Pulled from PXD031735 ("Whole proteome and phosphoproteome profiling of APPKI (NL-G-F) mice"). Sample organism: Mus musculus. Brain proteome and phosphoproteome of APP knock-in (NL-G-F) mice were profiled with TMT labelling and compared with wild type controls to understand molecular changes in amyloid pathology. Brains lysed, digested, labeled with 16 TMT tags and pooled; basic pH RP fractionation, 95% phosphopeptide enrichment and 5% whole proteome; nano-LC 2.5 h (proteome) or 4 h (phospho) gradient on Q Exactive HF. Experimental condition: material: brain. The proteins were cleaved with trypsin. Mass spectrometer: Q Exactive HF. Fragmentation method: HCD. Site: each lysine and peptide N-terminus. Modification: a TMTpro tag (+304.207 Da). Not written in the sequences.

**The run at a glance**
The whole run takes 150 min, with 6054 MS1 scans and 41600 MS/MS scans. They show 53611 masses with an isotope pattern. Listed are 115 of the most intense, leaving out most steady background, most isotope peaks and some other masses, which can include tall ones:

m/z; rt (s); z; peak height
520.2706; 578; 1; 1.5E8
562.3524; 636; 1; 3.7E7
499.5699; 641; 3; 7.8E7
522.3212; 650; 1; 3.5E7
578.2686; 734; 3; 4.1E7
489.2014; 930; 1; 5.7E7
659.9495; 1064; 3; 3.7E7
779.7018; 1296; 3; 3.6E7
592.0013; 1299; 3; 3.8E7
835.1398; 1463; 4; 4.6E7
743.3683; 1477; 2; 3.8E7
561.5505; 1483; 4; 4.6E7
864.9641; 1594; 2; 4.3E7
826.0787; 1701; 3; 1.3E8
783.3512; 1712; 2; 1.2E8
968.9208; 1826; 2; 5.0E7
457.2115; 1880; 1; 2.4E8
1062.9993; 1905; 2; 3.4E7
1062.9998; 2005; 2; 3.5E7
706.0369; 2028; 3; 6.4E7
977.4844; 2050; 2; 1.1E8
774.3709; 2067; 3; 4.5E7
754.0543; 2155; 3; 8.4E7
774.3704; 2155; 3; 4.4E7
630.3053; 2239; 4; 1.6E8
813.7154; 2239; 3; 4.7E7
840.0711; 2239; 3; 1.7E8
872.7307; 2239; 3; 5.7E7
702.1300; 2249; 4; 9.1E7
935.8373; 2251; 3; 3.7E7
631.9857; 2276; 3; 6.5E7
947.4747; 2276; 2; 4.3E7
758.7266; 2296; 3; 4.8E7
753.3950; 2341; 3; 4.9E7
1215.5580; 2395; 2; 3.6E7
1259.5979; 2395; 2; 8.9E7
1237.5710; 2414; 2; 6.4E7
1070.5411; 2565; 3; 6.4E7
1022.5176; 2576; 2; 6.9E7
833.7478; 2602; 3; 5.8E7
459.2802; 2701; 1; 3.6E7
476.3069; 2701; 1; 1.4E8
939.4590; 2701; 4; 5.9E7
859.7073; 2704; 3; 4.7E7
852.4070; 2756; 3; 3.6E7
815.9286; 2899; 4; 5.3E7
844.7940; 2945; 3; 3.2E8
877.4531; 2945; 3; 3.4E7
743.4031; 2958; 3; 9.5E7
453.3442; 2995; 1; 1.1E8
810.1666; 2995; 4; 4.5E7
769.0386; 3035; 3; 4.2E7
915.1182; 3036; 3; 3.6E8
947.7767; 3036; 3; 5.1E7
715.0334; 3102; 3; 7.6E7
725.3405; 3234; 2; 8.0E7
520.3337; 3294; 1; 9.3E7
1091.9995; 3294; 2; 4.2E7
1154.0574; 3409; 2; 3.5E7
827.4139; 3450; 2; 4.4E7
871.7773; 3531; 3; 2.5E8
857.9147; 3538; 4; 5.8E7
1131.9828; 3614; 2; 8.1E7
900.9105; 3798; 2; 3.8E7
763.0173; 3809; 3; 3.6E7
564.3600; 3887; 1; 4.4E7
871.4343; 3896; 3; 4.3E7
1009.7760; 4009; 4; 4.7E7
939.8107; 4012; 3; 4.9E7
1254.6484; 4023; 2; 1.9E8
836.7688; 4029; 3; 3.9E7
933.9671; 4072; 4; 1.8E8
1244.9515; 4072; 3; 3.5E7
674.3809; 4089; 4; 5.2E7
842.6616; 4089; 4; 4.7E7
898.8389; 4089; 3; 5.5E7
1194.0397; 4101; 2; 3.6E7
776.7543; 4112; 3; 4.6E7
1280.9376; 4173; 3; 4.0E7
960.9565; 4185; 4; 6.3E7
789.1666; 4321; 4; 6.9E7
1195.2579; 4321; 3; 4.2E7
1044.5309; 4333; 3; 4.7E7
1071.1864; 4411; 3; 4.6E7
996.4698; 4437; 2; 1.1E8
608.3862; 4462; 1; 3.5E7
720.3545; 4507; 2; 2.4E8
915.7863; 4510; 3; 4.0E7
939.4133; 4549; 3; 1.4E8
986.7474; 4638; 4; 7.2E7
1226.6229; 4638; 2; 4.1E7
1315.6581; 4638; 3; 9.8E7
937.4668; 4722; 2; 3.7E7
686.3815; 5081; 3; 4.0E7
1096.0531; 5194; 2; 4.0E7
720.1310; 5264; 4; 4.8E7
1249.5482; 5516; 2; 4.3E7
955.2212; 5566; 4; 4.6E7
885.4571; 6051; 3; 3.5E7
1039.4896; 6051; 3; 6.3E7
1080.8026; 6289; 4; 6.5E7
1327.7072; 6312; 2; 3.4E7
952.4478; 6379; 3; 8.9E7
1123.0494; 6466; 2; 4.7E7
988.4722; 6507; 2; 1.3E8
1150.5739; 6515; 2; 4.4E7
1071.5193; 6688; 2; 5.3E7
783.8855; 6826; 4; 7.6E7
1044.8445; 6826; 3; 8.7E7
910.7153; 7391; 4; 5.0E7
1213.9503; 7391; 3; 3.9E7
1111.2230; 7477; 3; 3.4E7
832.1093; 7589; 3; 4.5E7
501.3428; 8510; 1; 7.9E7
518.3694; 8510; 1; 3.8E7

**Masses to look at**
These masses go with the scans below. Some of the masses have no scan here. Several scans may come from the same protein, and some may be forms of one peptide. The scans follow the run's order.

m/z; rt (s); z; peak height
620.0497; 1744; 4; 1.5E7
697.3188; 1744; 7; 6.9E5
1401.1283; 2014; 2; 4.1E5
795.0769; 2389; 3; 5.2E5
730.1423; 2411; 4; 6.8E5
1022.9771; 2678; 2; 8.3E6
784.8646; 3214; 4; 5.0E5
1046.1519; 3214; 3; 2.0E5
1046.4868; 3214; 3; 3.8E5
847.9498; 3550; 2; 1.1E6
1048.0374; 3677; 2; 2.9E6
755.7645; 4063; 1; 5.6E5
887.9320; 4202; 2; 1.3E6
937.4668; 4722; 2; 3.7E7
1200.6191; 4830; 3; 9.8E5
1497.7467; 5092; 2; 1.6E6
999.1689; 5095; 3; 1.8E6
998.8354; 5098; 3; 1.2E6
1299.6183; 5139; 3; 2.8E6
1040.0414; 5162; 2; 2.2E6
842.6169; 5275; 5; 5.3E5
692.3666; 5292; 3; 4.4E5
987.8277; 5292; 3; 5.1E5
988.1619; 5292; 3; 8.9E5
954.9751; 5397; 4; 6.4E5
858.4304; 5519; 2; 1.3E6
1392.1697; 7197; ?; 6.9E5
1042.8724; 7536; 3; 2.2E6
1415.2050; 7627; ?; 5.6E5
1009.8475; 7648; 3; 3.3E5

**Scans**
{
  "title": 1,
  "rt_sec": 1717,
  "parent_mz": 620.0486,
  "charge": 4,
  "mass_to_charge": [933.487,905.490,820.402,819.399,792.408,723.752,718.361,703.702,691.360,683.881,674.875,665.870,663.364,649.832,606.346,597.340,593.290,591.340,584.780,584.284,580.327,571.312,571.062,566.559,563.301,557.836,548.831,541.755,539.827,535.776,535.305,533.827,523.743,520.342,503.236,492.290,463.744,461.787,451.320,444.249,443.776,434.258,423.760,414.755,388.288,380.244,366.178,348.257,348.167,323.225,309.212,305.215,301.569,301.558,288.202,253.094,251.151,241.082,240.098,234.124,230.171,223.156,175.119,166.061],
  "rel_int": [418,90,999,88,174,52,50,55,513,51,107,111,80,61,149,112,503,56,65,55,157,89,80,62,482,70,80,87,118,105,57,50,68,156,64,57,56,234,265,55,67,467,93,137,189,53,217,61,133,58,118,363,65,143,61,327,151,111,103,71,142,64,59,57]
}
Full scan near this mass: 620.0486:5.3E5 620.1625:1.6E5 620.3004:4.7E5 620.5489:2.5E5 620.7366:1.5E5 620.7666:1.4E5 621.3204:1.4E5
Putative IDs: {"EEQELHDIHS[+79.9663]TRS[+79.9663]K": "possible, 55%", "EEQELHDIHST[+79.9663]RS[+79.9663]K": "possible, 40%"}
Assigned peaks under the best match: 820.40 b4 | 691.36 b3 | 593.29 b7^2+ | 563.30 b2 | 434.26 b1 | 933.49 b5 | 305.22 whole tag | 253.09 internal HD | 451.32 y1 | 366.18 internal LHD | 792.41 a4 | 520.34 y2-H3PO4 | 251.15 internal LH | 535.78 b6^2+ | 905.49 a5 | 663.36 a3 | 584.78 b7-NH3^2+ | 503.24 internal HDIH | 223.16 internal LH-CO | 649.83 b8^2+ | 535.31 a2 | 584.28 b7-H2O^2+ | 718.36 b9^2+

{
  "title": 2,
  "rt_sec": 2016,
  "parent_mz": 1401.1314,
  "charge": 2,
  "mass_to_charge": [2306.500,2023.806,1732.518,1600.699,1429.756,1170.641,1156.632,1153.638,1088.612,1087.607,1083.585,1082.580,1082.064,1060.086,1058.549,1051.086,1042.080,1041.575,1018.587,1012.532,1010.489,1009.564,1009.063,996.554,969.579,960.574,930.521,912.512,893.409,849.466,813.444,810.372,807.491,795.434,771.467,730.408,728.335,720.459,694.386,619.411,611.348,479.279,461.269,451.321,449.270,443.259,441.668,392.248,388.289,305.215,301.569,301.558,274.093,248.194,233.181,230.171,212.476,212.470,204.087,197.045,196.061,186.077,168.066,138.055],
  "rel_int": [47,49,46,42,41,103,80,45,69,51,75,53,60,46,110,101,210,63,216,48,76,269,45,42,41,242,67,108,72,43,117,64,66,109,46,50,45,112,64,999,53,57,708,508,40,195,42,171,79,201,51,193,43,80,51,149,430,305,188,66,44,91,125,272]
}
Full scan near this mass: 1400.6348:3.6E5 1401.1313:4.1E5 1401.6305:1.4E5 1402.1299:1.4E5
Putative IDs: unidentified

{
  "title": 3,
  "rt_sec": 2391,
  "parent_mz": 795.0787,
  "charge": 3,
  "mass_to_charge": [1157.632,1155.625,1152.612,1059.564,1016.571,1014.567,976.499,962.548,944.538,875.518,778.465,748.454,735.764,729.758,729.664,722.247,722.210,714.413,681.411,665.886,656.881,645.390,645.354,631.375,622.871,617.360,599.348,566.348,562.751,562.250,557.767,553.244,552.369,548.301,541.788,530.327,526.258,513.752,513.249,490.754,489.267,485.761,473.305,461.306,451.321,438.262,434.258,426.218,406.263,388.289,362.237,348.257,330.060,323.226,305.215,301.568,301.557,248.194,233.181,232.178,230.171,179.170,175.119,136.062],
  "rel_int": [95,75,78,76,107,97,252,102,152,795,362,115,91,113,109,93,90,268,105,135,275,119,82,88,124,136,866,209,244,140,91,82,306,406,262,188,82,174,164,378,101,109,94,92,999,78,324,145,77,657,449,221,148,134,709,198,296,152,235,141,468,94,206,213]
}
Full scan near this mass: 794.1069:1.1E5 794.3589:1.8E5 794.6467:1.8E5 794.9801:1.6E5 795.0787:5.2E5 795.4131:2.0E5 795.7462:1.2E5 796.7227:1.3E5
Putative IDs: {"GPAS[+79.9663]PKDS[+79.9663]PPETK": "confident, 99%"}
Assigned peaks: 451.32 y1 | 599.35 b4-H3PO4 | 875.52 y5 | 305.22 whole tag | 362.24 b1 | 778.47 y4 | 552.37 y2 | 530.33 b3 | 513.75 y6-NH3^2+ 13C | 513.25 y6-NH3^2+ | 944.54 y6-H3PO4 | 645.39 internal PKD | 681.41 y3 | 438.26 y5^2+ | 1059.56 y7-H3PO4

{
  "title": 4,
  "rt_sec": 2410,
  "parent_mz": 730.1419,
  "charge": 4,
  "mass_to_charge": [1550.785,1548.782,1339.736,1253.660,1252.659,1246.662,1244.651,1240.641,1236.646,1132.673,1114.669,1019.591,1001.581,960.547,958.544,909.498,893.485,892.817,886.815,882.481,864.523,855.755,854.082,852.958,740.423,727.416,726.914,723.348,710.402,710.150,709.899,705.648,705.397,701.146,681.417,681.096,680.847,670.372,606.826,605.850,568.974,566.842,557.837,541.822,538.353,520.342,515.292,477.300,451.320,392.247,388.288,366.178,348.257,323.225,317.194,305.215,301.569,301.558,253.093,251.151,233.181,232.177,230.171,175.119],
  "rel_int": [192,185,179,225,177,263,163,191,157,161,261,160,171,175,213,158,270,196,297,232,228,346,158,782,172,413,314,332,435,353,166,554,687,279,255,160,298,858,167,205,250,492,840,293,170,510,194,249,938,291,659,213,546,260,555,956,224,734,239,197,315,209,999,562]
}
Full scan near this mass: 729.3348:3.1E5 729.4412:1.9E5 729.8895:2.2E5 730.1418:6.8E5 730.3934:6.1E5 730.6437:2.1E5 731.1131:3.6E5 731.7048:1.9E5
Putative IDs: {"SKEEQELHDIHSTRS[+79.9663]K picked at isotope +1": "possible, 45%", "SKEEQELHDIHST[+79.9663]RSK picked at isotope +1": "unlikely, 30%", "SKEEQELHDIHS[+79.9663]TRSK picked at isotope +1": "unlikely, 20%"}
Assigned peaks under the best match: 305.22 whole tag | 451.32 y1 | 670.37 b6^2+ | 557.84 y7-H3PO4^2+ | 852.96 b9^2+ | 705.40 prec-H3PO4^4+ | 705.65 prec-H3PO4^4+ 13C | 520.34 y2-H3PO4 | 727.42 b7^2+ 13C | 726.91 b7^2+ | 541.82 b4^2+ | 392.25 b1 | 1114.67 y7-H3PO4 | 568.97 b9^3+ | 477.30 b3^2+ | 864.52 y5-H3PO4 | 366.18 internal LHD | 605.85 b5^2+ | 1339.74 b6 | 740.42 y10-H3PO4^2+ | 1001.58 y6-H3PO4 | 606.83 y7^2+ | 909.50 b10^2+

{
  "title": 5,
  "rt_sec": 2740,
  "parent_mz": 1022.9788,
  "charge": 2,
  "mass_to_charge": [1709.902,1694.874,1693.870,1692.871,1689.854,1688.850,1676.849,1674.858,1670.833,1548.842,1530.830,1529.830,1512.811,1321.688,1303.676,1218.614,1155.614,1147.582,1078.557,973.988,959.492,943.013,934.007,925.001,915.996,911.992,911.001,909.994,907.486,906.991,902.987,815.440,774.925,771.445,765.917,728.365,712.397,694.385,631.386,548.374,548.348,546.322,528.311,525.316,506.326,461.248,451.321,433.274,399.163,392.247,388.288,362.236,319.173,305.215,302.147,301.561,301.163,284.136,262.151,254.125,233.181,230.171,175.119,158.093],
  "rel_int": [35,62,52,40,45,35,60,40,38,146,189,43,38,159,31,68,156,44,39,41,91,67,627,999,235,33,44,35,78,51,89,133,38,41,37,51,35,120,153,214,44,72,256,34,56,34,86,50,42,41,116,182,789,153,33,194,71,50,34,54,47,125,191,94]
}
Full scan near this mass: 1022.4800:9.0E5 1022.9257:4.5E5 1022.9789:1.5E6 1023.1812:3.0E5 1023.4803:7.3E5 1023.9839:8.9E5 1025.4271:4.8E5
Putative IDs: {"GPS[+79.9663]PS[+79.9663]PVGSPASVAQSR": "probable, 95%"}
Assigned peaks: 528.31 b3-H3PO4 | 175.12 y1 | 362.24 b1 | 1321.69 y14-H3PO4 | 1155.61 y12 | 305.22 whole tag | 815.44 y8 | 158.09 y1-NH3 | 959.49 y10 | 973.99 prec-H3PO4^2+ | 461.25 y4 | 262.15 y2

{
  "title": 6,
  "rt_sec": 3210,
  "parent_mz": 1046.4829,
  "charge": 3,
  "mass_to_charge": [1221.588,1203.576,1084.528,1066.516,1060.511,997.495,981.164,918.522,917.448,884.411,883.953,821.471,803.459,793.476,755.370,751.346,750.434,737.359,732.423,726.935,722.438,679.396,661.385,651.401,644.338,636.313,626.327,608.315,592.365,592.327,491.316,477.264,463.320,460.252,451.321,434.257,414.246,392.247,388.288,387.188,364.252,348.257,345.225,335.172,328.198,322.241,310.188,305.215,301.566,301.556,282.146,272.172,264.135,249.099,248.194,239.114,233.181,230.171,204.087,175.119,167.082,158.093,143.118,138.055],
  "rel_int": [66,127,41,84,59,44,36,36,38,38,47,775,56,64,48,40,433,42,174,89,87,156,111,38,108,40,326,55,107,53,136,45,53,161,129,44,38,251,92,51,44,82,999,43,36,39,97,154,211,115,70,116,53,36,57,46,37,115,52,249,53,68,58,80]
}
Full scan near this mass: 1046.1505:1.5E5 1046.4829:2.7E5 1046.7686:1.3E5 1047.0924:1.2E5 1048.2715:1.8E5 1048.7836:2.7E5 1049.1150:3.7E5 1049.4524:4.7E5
Putative IDs: {"SVTSAAPPSPAT[+79.9663]T[+79.9663]HQHSLEEPSN[+0.9840]GIR picked at isotope +1": "probable, 90%"}
Assigned peaks: 345.23 y3 | 821.47 b6 | 750.43 b5 | 626.33 y6-H2O | 392.25 b1 | 175.12 y1 | 732.42 b5-H2O | 460.25 y4 | 679.40 b4 | 305.22 whole tag | 491.32 b2 | 661.39 b4-H2O | 644.34 y6 | 592.37 b3 | 722.44 a5 | 282.15 internal PPS | 158.09 y1-NH3 | 1221.59 y11-H2O | 793.48 a6 | 803.46 b6-H2O | 264.14 internal PPS-H2O | 463.32 a2 | 755.37 y7-H2O | 997.50 y9-H2O | 364.25 a1 | 1084.53 y10-H2O | 651.40 a4 | 884.41 y8-H2O | 328.20 y3-NH3 | 918.52 b7

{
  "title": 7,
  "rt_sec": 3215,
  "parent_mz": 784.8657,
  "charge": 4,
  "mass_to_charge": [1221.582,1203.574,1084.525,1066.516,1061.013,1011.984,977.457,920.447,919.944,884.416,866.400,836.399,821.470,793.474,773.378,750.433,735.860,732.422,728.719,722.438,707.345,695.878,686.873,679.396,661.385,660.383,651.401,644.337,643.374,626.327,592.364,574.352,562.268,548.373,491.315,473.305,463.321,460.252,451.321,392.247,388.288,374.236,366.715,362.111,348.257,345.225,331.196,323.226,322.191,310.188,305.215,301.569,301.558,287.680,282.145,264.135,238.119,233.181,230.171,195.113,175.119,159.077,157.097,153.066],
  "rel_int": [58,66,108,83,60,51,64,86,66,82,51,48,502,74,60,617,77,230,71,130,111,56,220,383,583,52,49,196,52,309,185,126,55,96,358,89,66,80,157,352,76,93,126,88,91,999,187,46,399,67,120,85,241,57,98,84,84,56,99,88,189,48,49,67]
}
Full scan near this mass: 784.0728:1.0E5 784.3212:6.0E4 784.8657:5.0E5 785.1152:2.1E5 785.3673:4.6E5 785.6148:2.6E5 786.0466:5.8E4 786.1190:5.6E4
Putative IDs: {"SVTSAAPPS[+79.9663]PAT[+79.9663]THQHSLEEPSN[+0.9840]GIR": "probable, 90%"}
Assigned peaks: 345.23 y3 | 750.43 b5 | 661.39 b4-H2O | 821.47 b6 | 679.40 b4 | 491.32 b2 | 392.25 b1 | 626.33 y6-H2O | 732.42 b5-H2O | 644.34 y6 | 175.12 y1 | 592.36 b3 | 722.44 a5 | 574.35 b3-H2O | 305.22 whole tag | 1084.53 y10-H2O | 473.31 b2-H2O | 195.11 internal PP | 362.11 internal PPS[+79.9663] | 884.42 y8-H2O | 460.25 y4 | 793.47 a6 | 463.32 a2 | 773.38 y7 | 1221.58 y11-H2O | 651.40 a4 | 159.08 internal SA

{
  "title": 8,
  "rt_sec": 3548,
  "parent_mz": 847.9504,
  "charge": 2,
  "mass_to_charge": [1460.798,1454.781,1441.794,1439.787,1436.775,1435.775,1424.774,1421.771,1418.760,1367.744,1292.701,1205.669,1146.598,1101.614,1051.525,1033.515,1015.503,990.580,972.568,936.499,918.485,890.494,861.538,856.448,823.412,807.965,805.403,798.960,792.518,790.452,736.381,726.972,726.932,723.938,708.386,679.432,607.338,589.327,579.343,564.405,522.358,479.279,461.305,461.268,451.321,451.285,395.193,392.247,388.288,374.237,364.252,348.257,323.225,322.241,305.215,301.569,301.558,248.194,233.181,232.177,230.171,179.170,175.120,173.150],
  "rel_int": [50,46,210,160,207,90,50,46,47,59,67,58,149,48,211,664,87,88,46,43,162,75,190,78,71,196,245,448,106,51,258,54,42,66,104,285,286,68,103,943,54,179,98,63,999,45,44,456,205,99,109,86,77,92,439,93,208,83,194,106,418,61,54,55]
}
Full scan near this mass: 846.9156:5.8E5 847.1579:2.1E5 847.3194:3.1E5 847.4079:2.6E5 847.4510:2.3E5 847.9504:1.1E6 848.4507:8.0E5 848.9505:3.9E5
Putative IDs: {"SSQES[+79.9663]LDIK": "confident, 99%"}
Assigned peaks: 451.32 y1 | 564.41 y2 | 1033.52 b7-H3PO4 | 392.25 b1 | 798.96 prec-H3PO4^2+ | 305.22 whole tag | 607.34 b3 | 679.43 y3 | 736.38 b4 | 805.40 b5-H3PO4 | 861.54 y5-H3PO4 | 479.28 b2 | 918.49 b6-H3PO4 | 1146.60 b8-H3PO4 | 364.25 a1 | 792.52 y4 | 708.39 a4 | 579.34 a3 | 990.58 y6-H3PO4 | 589.33 b3-H2O | 461.27 b2-H2O | 1205.67 y8-H3PO4 | 451.29 a2

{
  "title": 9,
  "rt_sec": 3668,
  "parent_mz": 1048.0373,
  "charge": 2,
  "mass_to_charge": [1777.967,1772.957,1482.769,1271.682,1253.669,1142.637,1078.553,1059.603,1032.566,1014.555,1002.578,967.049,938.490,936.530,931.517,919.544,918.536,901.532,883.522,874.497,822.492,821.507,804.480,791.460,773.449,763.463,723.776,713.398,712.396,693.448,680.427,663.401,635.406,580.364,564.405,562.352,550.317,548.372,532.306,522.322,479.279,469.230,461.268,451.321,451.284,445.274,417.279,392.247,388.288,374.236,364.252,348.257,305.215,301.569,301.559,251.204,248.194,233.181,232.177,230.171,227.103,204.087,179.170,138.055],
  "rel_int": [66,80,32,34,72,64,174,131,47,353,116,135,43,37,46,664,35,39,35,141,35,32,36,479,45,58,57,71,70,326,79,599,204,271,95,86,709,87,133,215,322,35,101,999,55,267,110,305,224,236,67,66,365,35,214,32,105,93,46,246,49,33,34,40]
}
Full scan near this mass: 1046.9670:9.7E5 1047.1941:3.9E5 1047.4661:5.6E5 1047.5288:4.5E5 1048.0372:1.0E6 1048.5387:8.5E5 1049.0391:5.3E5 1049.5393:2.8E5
Putative IDs: {"SSAIQM[+15.9949]GT[+79.9663]PELEK": "confident, 99%"}
Assigned peaks: 451.32 y1 | 550.32 b3 | 919.54 y5 | 663.40 b4 | 791.46 b5 | 305.22 whole tag | 693.45 y3 | 479.28 b2 | 392.25 b1 | 580.36 y2 | 522.32 a3 | 635.41 a4 | 1078.55 b8-H3PO4 | 874.50 b6-CH4SO | 532.31 b3-H2O | 1059.60 y7-H3PO4 | 1002.58 y6-H3PO4 | 461.27 b2-H2O | 562.35 y2-H2O | 364.25 a1 | 763.46 a5 | 451.28 a2 | 227.10 internal PE | 931.52 b7-CH4SO | 773.45 b5-H2O | 938.49 b6 | 901.53 y5-H2O | 804.48 y4-H2O | 469.23 internal PELE | 822.49 y4

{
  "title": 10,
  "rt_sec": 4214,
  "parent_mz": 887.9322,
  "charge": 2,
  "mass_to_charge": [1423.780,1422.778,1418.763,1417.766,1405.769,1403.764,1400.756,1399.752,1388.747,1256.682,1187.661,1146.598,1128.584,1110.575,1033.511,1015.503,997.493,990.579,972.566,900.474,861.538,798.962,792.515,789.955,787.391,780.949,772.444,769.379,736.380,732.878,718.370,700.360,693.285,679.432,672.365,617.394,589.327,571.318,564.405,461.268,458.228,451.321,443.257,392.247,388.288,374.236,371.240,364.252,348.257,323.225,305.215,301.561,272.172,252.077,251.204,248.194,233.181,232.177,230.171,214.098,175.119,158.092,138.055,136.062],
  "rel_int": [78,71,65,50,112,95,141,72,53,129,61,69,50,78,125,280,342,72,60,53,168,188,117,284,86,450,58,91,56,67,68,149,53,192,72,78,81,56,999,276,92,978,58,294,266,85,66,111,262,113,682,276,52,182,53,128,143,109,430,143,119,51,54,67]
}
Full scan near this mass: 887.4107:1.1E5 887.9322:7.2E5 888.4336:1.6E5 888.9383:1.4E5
Relative to scan 8, this peptide measures about 79.96 Da heavier. Shared peaks include that scan's b1, y1, y2, y3 and y4.
Putative IDs: {"SS[+79.9663]QES[+79.9663]LDIK": "probable, 95%"}
Assigned peaks: 564.41 y2 | 451.32 y1 | 305.22 whole tag | 392.25 b1 | 461.27 b2-H3PO4 | 679.43 y3 | 861.54 y5-H3PO4 | 792.52 y4 | 364.25 a1 | 589.33 b3-H3PO4 | 990.58 y6-H3PO4 | 718.37 b4-H3PO4

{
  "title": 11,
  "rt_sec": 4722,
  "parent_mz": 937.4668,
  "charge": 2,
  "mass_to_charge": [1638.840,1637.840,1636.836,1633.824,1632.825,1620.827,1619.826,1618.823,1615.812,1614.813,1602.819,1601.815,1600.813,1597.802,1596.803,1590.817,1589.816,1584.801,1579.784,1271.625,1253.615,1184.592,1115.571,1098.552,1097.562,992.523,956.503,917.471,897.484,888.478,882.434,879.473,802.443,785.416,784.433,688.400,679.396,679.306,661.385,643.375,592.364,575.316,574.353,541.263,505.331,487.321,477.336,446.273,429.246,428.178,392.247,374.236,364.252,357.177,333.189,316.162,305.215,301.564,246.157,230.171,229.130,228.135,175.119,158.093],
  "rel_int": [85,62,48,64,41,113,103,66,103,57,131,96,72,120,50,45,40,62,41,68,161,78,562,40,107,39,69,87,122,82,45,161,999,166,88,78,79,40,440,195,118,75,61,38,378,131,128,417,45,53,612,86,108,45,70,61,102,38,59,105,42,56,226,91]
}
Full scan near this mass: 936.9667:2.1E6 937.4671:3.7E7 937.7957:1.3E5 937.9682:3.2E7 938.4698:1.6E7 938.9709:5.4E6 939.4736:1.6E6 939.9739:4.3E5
Putative IDs: {"SLSS[+79.9663]PTDNLELSAR": "confident, 99%"}
Assigned peaks: 802.44 y7 | 392.25 b1 | 1115.57 y10 | 661.39 b4-H3PO4 | 446.27 y4 | 505.33 b2 | 175.12 y1 | 785.42 y7-NH3 | 487.32 b2-H2O | 477.34 a2 | 592.36 b3 | 364.25 a1 | 1097.56 y10-H2O | 305.22 whole tag | 158.09 y1-NH3 | 784.43 y7-H2O | 917.47 y8 | 888.48 prec-H3PO4^2+ | 688.40 y6 | 1184.59 y11-H3PO4 | 575.32 y5 | 333.19 y3 | 1271.63 y12-H3PO4 | 316.16 y3-NH3 | 574.35 b3-H2O | 246.16 y2 | 228.14 internal NL | 428.18 internal PTDN | 357.18 internal NLE | 429.25 y4-NH3 | 229.13 y2-NH3 | 1098.55 y10-NH3 | 541.26 internal PTDNL

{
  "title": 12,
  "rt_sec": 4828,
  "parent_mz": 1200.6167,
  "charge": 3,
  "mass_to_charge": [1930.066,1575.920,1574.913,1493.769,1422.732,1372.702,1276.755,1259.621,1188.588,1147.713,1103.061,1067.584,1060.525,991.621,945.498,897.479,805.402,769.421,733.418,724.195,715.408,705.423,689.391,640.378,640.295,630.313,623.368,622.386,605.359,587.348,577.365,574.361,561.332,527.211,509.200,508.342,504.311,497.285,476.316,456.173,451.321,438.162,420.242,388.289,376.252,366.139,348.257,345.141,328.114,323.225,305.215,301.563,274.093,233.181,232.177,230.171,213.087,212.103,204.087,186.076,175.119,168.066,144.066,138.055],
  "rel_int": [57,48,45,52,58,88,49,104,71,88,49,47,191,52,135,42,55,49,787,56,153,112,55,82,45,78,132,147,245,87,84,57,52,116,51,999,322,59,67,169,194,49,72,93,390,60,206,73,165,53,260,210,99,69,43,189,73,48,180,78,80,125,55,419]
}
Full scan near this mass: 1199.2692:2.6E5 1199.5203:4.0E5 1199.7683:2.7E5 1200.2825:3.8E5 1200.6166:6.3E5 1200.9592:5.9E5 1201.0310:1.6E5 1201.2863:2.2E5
Putative IDs: {"AQTQPDDQAIQAGS[+79.9663]TQGLQEGVLVRDGK picked at isotope +1": "possible, 55%", "AQTQPDDQAIQAGST[+79.9663]QGLQEGVLVRDGK picked at isotope +1": "unlikely, 35%"}
Assigned peaks under the best match: 508.34 y2 | 733.42 b4 | 376.25 b1 | 504.31 b2 | 305.22 whole tag | 605.36 b3 | 348.26 a1 | 451.32 y1 | 1060.53 b7 | 456.17 internal QPDD | 328.11 internal PDD | 715.41 b4-H2O | 945.50 b6 | 623.37 y3 | 527.21 internal PDDQA | 705.42 a4 | 1259.62 b9 | 1147.71 y8 | 1372.70 b10 | 587.35 b3-H2O | 577.37 a3 | 213.09 internal PD | 1188.59 b8 | 476.32 a2 | 1930.07 y16-H3PO4 | 574.36 y8^2+ | 991.62 y6 | 1276.76 y9 | 1575.92 y12 13C | 640.30 internal PDDQAI | 1574.91 y12

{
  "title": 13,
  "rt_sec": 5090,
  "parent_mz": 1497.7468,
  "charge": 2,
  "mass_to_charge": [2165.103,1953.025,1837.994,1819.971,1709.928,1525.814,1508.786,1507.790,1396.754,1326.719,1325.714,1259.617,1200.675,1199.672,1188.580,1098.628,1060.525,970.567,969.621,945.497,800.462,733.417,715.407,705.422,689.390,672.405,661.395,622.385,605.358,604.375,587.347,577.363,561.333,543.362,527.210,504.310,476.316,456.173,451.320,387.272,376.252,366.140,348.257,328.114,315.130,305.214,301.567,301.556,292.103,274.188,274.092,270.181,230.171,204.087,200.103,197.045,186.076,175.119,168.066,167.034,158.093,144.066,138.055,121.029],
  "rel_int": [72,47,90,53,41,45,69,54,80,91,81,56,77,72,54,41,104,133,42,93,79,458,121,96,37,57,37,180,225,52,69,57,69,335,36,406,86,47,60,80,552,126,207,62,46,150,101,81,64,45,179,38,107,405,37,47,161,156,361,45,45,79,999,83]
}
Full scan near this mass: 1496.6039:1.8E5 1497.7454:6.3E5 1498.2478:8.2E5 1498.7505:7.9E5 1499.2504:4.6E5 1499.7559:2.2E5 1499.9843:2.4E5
Putative IDs: {"AQTQPDDQAIQAGS[+79.9663]TQGLQEGVLVR": "probable, 95%"}
Assigned peaks: 376.25 b1 | 733.42 b4 | 504.31 b2 | 543.36 y5 | 605.36 b3 | 348.26 a1 | 175.12 y1 | 305.21 whole tag | 970.57 y9 | 715.41 b4-H2O | 1060.53 b7 | 705.42 a4 | 945.50 b6 | 1326.72 y13-H3PO4 13C | 476.32 a2 | 1325.71 y13-H3PO4 | 1396.75 y14-H3PO4 | 387.27 y3 | 800.46 y7 | 1200.68 y11 13C | 1199.67 y11 | 587.35 b3-H2O | 328.11 internal PDD | 577.36 a3 | 672.41 y6 | 1259.62 b9 | 1188.58 b8 | 456.17 internal QPDD | 315.13 internal DQA | 158.09 y1-NH3 | 274.19 y2 | 1098.63 y10 | 270.18 internal GVL | 200.10 internal QA | 527.21 internal PDDQA

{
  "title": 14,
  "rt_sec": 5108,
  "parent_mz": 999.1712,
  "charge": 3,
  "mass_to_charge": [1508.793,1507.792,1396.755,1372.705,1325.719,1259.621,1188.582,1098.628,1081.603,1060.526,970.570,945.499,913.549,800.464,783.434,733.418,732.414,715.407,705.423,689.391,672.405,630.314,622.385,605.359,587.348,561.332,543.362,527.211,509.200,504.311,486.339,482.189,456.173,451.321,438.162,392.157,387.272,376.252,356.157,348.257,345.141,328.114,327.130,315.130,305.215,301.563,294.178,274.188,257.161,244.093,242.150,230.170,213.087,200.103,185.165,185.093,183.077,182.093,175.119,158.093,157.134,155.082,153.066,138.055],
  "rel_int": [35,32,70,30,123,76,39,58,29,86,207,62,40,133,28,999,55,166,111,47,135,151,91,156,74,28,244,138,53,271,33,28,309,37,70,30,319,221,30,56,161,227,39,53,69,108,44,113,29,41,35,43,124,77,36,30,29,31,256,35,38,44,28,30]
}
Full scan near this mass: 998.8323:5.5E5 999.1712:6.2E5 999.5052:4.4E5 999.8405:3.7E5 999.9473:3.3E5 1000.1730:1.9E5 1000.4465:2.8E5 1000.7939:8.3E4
Putative IDs: {"AQTQPDDQAIQAGS[+79.9663]TQGLQEGVLVR picked at isotope +1": "possible, 55%", "AQTQPDDQAIQAGST[+79.9663]QGLQEGVLVR picked at isotope +1": "possible, 40%"}
Assigned peaks under the best match: 733.42 b4 | 387.27 y3 | 456.17 internal QPDD | 504.31 b2 | 175.12 y1 | 543.36 y5 | 328.11 internal PDD | 376.25 b1 | 970.57 y9 | 715.41 b4-H2O | 605.36 b3 | 527.21 internal PDDQA | 672.41 y6 | 800.46 y7 | 213.09 internal PD | 1325.72 y13-H3PO4 | 274.19 y2 | 705.42 a4 | 1060.53 b7 | 200.10 internal QA | 1259.62 b9 | 587.35 b3-H2O | 1396.76 y14-H3PO4 | 305.22 whole tag | 945.50 b6 | 1098.63 y10 | 348.26 a1 | 315.13 internal DQA | 244.09 internal DQ | 913.55 y8 | 1188.58 b8 | 158.09 y1-NH3 | 242.15 internal IQ | 486.34 y4 | 1372.71 b10 | 185.09 internal PD-CO | 1081.60 y10-NH3 | 257.16 y2-NH3 | 783.43 y7-NH3

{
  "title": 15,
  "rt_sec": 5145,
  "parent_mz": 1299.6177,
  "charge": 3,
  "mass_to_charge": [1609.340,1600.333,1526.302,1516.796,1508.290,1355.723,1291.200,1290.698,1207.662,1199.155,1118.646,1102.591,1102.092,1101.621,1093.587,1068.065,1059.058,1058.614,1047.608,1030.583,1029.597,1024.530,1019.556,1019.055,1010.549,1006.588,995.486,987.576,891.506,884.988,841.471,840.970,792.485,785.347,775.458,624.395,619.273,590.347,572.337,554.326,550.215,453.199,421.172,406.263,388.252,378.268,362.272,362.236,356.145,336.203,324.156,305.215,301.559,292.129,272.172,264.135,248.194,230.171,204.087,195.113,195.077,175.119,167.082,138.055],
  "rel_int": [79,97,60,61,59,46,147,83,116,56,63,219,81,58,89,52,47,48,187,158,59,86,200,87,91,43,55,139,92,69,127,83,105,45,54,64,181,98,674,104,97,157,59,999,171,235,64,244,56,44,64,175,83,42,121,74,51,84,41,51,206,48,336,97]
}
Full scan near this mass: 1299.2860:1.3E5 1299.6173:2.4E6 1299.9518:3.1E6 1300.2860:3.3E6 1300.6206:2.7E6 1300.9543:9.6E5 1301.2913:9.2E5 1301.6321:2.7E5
Putative IDs: {"TPS[+79.9663]PPEEPS[+79.9663]PLPS[+79.9663]PTASPNHTLAPASPAPVRPR": "possible, 60%"}
Assigned peaks: 406.26 b1 | 572.34 b3-H3PO4 | 378.27 a1 | 1019.56 y20^2+ 13C | 1047.61 y10 | 305.22 whole tag | 1030.58 y10-NH3 | 453.20 internal PPEE | 841.47 y16^2+ 13C | 272.17 y2 | 792.49 y7 | 1010.55 y20-NH3^2+ | 1019.06 y20^2+ | 1024.53 b7-H3PO4 | 840.97 y16^2+ | 1102.09 y22-H3PO4^2+ | 324.16 internal PPE | 624.40 y5 | 1118.65 y11 | 1029.60 y10-H2O | 1101.62 y11-NH3 | 356.15 internal PEE | 775.46 y7-NH3 | 195.11 internal PP | 175.12 y1

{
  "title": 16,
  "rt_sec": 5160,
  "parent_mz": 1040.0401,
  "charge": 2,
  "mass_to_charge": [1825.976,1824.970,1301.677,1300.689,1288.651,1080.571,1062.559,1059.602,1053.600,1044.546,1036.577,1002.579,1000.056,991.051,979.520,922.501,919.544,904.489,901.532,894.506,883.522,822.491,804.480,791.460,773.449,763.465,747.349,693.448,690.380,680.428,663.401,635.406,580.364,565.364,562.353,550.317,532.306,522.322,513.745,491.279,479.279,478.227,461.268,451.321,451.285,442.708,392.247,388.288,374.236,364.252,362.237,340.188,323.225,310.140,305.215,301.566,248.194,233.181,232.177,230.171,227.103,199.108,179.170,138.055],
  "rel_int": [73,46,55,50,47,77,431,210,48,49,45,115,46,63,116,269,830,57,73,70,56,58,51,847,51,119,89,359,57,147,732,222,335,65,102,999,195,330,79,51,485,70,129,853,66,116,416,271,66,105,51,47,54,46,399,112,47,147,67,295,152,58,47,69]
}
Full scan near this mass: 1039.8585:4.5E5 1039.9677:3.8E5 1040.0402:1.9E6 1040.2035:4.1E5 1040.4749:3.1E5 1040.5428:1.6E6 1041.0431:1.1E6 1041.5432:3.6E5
Compared with scan 9, the neutral mass is about 15.99 Da lighter. The peaks in common include scan 9's b3, b4, b5, y1, y2, y3, y4 and y5. Shifted by that mass: that scan's b6 to 922.50.
Putative IDs: {"SSAIQMGT[+79.9663]PELEK": "confident, 99%"}
Assigned peaks: 550.32 b3 | 451.32 y1 | 791.46 b5 | 919.54 y5 | 663.40 b4 | 479.28 b2 | 1062.56 b8-H3PO4 | 392.25 b1 | 305.22 whole tag | 693.45 y3 | 580.36 y2 | 522.32 a3 | 922.50 b6 | 635.41 a4 | 1059.60 y7-H3PO4 | 532.31 b3-H2O | 227.10 internal PE | 461.27 b2-H2O | 763.47 a5 | 979.52 b7 | 1002.58 y6-H3PO4 | 364.25 a1 | 562.35 y2-H2O | 901.53 y5-H2O | 894.51 a6 | 451.29 a2 | 991.05 prec-H3PO4^2+ | 199.11 internal PE-CO | 822.49 y4 | 904.49 b6-H2O | 773.45 b5-H2O | 804.48 y4-H2O | 340.19 internal PEL | 1288.65 b10-H3PO4

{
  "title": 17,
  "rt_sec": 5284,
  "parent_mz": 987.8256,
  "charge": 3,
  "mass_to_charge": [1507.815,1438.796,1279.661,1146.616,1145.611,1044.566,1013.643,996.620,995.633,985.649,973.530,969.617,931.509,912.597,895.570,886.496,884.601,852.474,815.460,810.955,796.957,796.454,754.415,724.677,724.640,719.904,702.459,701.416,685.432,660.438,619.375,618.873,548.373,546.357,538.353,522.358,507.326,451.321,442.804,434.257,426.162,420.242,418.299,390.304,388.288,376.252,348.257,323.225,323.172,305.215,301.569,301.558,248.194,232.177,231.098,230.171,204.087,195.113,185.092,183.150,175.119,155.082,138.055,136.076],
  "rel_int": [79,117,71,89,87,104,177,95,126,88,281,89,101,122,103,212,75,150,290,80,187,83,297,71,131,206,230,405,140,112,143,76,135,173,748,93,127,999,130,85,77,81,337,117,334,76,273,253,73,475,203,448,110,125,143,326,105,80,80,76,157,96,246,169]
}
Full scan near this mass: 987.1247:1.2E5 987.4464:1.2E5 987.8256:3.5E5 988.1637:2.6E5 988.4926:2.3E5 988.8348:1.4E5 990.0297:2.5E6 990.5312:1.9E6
Putative IDs: {"LQRPLTPGS[+79.9663]SDS[+79.9663]LTASANYSK": "probable, 85%", "LQRPLTPGSS[+79.9663]DS[+79.9663]LTASANYSK": "unlikely, 5%"}
Assigned peaks under the best match: 451.32 y1 | 538.35 y2 | 305.22 whole tag | 701.42 y3 | 418.30 b1 | 815.46 y4 | 973.53 y6 | 702.46 b3 | 886.50 y5 | 719.90 b11-H3PO4^2+ | 1013.64 b6 | 546.36 b2 | 136.08 imm(Y) | 685.43 b3-NH3 | 507.33 b6^2+ | 995.63 b6-H2O | 912.60 b5 | 390.30 a1 | 1438.80 b11-H3PO4 | 1044.57 y7 | 895.57 b5-NH3 | 155.08 internal PG | 996.62 b6-NH3 | 1146.62 y8 13C | 985.65 a6 | 1145.61 y8 | 618.87 b9-H3PO4^2+ | 884.60 a5

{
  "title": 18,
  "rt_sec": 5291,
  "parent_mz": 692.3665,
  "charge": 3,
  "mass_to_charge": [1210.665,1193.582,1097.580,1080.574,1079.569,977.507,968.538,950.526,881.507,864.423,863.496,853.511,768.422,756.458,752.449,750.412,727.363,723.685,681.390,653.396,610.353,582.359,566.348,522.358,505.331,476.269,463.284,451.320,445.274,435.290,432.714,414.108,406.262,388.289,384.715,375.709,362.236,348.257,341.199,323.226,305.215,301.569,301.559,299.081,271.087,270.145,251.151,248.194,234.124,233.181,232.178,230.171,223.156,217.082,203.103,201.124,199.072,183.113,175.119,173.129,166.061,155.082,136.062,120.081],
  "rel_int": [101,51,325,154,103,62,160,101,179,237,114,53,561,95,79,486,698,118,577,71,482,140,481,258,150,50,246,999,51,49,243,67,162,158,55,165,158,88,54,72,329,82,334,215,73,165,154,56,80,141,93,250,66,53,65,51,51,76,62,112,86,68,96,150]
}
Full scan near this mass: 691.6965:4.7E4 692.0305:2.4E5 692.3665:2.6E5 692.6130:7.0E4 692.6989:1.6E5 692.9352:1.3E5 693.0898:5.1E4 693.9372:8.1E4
Putative IDs: {"M[+15.9949]FYTFPSIGEMK": "likely, 65%"}
Assigned peaks: 451.32 y1 | 768.42 y4 | 750.41 y4-H2O | 305.22 whole tag | 881.51 y5 | 375.71 y4-H2O^2+ | 968.54 y6 | 120.08 imm(F) | 582.36 y2 | 863.50 y5-H2O | 950.53 y6-H2O | 384.72 y4^2+

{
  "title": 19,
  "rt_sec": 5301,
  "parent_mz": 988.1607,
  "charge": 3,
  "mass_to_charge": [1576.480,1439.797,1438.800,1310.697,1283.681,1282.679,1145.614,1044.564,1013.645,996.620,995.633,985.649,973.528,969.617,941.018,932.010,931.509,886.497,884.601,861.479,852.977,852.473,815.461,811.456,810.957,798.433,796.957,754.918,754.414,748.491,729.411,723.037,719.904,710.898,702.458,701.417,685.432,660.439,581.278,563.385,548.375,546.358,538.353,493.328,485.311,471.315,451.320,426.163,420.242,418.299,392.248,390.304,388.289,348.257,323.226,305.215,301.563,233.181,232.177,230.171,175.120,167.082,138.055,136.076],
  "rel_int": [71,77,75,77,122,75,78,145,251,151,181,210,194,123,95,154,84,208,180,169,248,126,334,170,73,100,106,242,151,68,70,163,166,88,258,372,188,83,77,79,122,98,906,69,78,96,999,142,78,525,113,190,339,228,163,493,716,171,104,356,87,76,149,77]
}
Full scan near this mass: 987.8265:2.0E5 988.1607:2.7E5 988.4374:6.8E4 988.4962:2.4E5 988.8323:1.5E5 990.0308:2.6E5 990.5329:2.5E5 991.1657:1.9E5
Putative IDs: {"LQRPLTPGSS[+79.9663]DS[+79.9663]LTASANYSK picked at isotope +1": "possible, 55%", "LQRPLTPGS[+79.9663]SDS[+79.9663]LTASANYSK picked at isotope +1": "possible, 40%"}
Assigned peaks under the best match: 451.32 y1 | 538.35 y2 | 418.30 b1 | 305.22 whole tag | 701.42 y3 | 815.46 y4 | 702.46 b3 | 1013.65 b6 | 985.65 a6 | 886.50 y5 | 973.53 y6 | 390.30 a1 | 685.43 b3-NH3 | 995.63 b6-H2O | 719.90 b11-H3PO4^2+ | 996.62 b6-NH3 | 1044.56 y7 | 798.43 y4-NH3 | 546.36 b2 | 1145.61 y8 | 136.08 imm(Y) | 1439.80 b11-H3PO4 13C | 1438.80 b11-H3PO4

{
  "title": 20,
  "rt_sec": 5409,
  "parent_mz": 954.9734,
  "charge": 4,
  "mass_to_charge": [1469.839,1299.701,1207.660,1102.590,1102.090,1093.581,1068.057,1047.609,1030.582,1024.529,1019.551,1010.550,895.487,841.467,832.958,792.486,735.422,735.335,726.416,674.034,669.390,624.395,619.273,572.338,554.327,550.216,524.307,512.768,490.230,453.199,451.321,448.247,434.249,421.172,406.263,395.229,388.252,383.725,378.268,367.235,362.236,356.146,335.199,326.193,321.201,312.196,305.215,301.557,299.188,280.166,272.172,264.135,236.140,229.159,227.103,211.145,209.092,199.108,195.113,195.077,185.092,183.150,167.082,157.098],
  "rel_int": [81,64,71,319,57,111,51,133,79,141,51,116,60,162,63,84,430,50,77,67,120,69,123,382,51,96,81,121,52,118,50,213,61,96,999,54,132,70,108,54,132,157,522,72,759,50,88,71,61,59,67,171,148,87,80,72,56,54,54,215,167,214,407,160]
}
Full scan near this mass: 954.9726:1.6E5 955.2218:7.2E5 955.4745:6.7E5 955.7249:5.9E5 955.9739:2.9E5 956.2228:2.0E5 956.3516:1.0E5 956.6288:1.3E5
Putative IDs: {"TPS[+79.9663]PPEEPSPLPS[+79.9663]PTASPNHTLAPASPAPVRPR": "possible, 40%", "TPS[+79.9663]PPEEPSPLPSPTAS[+79.9663]PNHTLAPASPAPVRPR": "unlikely, 30%", "TPS[+79.9663]PPEEPS[+79.9663]PLPSPTASPNHTLAPASPAPVRPR": "unlikely, 15%", "TPS[+79.9663]PPEEPSPLPSPT[+79.9663]ASPNHTLAPASPAPVRPR": "unlikely, 5%"}
Assigned peaks under the best match: 406.26 b1 | 735.42 y14^2+ | 572.34 b3-H3PO4 | 356.15 internal PEE | 1024.53 b7-H3PO4 | 1047.61 y10 | 669.39 b4-H3PO4 | 453.20 internal PPEE | 1010.55 y20-NH3^2+ | 378.27 a1 | 305.22 whole tag | 792.49 y7 | 524.31 y10^2+ | 1469.84 y14 | 1030.58 y10-NH3 | 726.42 y14-H2O^2+ | 624.40 y5 | 272.17 y2 | 895.49 b6-H3PO4 | 1102.09 y22-H3PO4^2+ | 395.23 internal PSPL

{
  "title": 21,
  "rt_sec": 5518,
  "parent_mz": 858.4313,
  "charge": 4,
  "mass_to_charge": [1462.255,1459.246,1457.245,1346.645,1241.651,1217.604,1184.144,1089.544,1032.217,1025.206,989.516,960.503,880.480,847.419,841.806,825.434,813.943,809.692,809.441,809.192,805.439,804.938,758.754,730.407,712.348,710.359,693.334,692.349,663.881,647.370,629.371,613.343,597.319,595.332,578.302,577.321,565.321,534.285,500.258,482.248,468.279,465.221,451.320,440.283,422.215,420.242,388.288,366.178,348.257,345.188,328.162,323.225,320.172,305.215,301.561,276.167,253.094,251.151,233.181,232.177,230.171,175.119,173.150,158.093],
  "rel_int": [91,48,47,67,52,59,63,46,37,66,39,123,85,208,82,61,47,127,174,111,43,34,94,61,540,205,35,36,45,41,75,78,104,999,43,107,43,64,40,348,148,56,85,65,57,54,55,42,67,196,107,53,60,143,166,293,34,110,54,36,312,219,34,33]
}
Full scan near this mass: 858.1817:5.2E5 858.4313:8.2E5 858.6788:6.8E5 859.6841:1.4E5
Putative IDs: {"YEDIKS[+79.9663]KEEQELHDIHS[+79.9663]TR picked at isotope +1": "probable, 95%"}
Assigned peaks: 595.33 y5-H3PO4 | 712.35 b3 | 482.25 y4-H3PO4 | 276.17 y2 | 175.12 y1 | 847.42 y7-H3PO4 | 710.36 y6-H3PO4 | 345.19 y3-H3PO4 | 468.28 b1 | 305.22 whole tag | 960.50 y8-H3PO4 | 251.15 internal LH | 597.32 b2 | 629.37 b5^2+ | 1346.65 y11-H3PO4 | 440.28 a1 | 825.43 b4 | 1217.60 y10-H3PO4 | 1089.54 y9-H3PO4 | 663.88 b6-H3PO4^2+ | 366.18 internal LHD | 253.09 internal HD | 158.09 y1-NH3

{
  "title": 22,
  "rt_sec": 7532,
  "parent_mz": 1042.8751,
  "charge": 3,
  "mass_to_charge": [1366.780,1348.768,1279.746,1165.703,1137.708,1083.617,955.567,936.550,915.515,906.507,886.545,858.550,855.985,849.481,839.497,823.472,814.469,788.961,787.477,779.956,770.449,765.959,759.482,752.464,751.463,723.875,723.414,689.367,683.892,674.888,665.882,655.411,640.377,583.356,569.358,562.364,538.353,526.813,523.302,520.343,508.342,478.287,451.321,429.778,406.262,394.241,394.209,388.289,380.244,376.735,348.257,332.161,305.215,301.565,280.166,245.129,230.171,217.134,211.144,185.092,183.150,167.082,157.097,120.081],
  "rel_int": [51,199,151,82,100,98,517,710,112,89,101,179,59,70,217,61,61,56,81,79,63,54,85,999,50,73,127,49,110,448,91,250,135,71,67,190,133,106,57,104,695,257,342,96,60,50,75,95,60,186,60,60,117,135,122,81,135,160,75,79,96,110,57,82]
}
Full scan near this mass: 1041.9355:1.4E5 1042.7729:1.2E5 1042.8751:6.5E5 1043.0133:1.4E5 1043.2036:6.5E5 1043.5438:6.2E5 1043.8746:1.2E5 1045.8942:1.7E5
Putative IDs: {"TRPGAVS[+79.9663]PLNSPLS[+79.9663]TTFPSPFGK": "possible, 50%", "TRPGAVS[+79.9663]PLNSPLSTT[+79.9663]FPSPFGK": "unlikely, 25%", "TRPGAVS[+79.9663]PLNSPLST[+79.9663]TFPSPFGK": "unlikely, 20%"}
Assigned peaks under the best match: 752.46 y4 | 936.55 y6 | 508.34 y2 | 955.57 b7-H3PO4 | 451.32 y1 | 478.29 b7-H3PO4^2+ | 655.41 y3 | 839.50 y5 | 562.36 b2 | 376.74 y4^2+ | 858.55 a6 | 217.13 internal FP-CO | 1279.75 b10-H3PO4 | 640.38 b10-H3PO4^2+ | 305.22 whole tag | 683.89 b11-H3PO4^2+ | 167.08 internal SP-H2O | 526.81 b8-H3PO4^2+ | 886.55 b6 | 1083.62 y7 | 183.15 internal PL-CO | 759.48 a5 | 1165.70 b9-H3PO4 | 120.08 imm(F) | 245.13 internal FP | 787.48 b5 | 185.09 internal SP | 211.14 internal PL | 723.88 b11-H2O^2+ | 583.36 b9-H3PO4^2+ | 770.45 b5-NH3 | 406.26 b1 | 332.16 internal FPS | 157.10 internal SP-CO | 788.96 b13-H3PO4^2+ | 1366.78 b11-H3PO4 | 394.24 b5^2+ | 689.37 b10^2+

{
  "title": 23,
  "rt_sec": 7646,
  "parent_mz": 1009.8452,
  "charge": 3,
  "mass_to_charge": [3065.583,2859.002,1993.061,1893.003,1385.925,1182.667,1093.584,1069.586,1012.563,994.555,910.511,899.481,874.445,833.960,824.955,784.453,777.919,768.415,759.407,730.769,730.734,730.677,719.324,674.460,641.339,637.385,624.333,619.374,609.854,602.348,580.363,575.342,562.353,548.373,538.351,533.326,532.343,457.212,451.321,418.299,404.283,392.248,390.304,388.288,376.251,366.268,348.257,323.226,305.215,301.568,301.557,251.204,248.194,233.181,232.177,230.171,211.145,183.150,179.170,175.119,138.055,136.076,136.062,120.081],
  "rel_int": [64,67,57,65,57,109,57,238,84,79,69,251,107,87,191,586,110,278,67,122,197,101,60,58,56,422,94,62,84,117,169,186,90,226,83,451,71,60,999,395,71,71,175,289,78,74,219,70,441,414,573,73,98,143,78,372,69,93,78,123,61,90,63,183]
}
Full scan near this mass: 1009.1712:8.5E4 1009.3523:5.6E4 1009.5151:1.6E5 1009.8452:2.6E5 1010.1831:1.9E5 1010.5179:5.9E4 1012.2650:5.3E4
Putative IDs: {"IDS[+79.9663]KDS[+79.9663]TSELLGLDFGEK picked at isotope +1": "possible, 40%", "IDS[+79.9663]KDSTS[+79.9663]ELLGLDFGEK picked at isotope +1": "unlikely, 35%", "IDS[+79.9663]KDST[+79.9663]SELLGLDFGEK picked at isotope +1": "unlikely, 25%"}
Assigned peaks under the best match: 451.32 y1 | 784.45 y4 | 533.33 b2 | 305.22 whole tag | 637.39 y3 | 418.30 b1 | 899.48 y5 | 1069.59 y7 | 575.34 b5-H3PO4^2+ | 120.08 imm(F) | 390.30 a1 | 580.36 y2 | 602.35 b3-H3PO4 | 1182.67 y8 | 624.33 b5^2+ | 562.35 y2-H2O | 1012.56 y6 | 994.56 y6-H2O | 619.37 y3-H2O

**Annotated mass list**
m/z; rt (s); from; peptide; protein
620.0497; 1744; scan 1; EEQELHDIHS[+79.9663]TRS[+79.9663]K (site uncertain); Gpm6a
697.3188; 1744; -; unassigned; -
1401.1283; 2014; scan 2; unassigned; -
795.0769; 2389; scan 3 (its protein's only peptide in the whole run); GPAS[+79.9663]PKDS[+79.9663]PPETK; Mypn (rests on one peptide)
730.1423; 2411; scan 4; SKEEQELHDIHSTRS[+79.9663]K picked at isotope +1 (site uncertain); Gpm6a
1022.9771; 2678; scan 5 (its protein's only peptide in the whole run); GPS[+79.9663]PS[+79.9663]PVGSPASVAQSR; Arid1a (rests on one peptide)
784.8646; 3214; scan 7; SVTSAAPPS[+79.9663]PAT[+79.9663]THQHSLEEPSN[+0.9840]GIR; Akap5
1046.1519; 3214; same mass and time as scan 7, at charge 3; SVTSAAPPS[+79.9663]PAT[+79.9663]THQHSLEEPSN[+0.9840]GIR; Akap5
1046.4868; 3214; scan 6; SVTSAAPPSPAT[+79.9663]T[+79.9663]HQHSLEEPSN[+0.9840]GIR picked at isotope +1; Akap5
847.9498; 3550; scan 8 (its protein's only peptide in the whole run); SSQES[+79.9663]LDIK; Rps6kc1 (rests on one peptide)
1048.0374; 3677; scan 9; SSAIQM[+15.9949]GT[+79.9663]PELEK; Akap5
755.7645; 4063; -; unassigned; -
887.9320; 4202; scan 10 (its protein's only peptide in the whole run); SS[+79.9663]QES[+79.9663]LDIK; Rps6kc1 (rests on one peptide)
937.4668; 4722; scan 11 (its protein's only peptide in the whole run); SLSS[+79.9663]PTDNLELSAR; Git1 (rests on one peptide)
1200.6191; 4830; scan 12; AQTQPDDQAIQAGS[+79.9663]TQGLQEGVLVRDGK picked at isotope +1 (site uncertain); Akap5
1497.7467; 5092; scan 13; AQTQPDDQAIQAGS[+79.9663]TQGLQEGVLVR; Akap5
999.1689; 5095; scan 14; AQTQPDDQAIQAGS[+79.9663]TQGLQEGVLVR picked at isotope +1 (site uncertain); Akap5
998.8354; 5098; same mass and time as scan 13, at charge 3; AQTQPDDQAIQAGS[+79.9663]TQGLQEGVLVR; Akap5
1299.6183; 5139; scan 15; TPS[+79.9663]PPEEPS[+79.9663]PLPS[+79.9663]PTASPNHTLAPASPAPVRPR (uncertain); Amph, if the peptide is right
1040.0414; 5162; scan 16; SSAIQMGT[+79.9663]PELEK; Akap5
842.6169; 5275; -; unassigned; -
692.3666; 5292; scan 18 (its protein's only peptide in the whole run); M[+15.9949]FYTFPSIGEMK (uncertain); Ccdc171, if the peptide is right (rests on one peptide)
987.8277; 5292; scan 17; LQRPLTPGS[+79.9663]SDS[+79.9663]LTASANYSK (site uncertain); Trio
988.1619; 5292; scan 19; LQRPLTPGSS[+79.9663]DS[+79.9663]LTASANYSK picked at isotope +1 (site uncertain); Trio
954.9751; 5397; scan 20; TPS[+79.9663]PPEEPSPLPS[+79.9663]PTASPNHTLAPASPAPVRPR (site uncertain); Amph
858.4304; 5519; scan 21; YEDIKS[+79.9663]KEEQELHDIHS[+79.9663]TR picked at isotope +1; Gpm6a
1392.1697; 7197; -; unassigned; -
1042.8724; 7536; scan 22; TRPGAVS[+79.9663]PLNSPLS[+79.9663]TTFPSPFGK (site uncertain); Trio
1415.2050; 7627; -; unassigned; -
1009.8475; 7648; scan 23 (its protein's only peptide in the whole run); IDS[+79.9663]KDS[+79.9663]TSELLGLDFGEK picked at isotope +1 (site uncertain); Rps6kc1 (rests on one peptide)

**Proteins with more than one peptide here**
- Scans 1, 4 and 21: 3 peptides of Neuronal membrane glycoprotein M6-a (Gpm6a, P35802). These scans cover residues 251-271 of its 278 residues.
- Scans 6, 7, 9, 12, 13, 14 and 16: 4 peptides of A-kinase anchor protein 5 (Akap5, D3YVF0). These scans cover residues 158-185, 213-225 and 254-279 of its 745 residues.
- Scans 8, 10 and 23: 2 peptides of Ribosomal protein S6 kinase delta-1 (Rps6kc1, Q8BLK9). These scans cover residues 422-430 and 597-614 of its 1056 residues.
- Scans 17, 19 and 22: 2 peptides of Triple functional domain protein (Trio, Q0KL02). These scans cover residues 512-532 and 2452-2474 of its 3102 residues.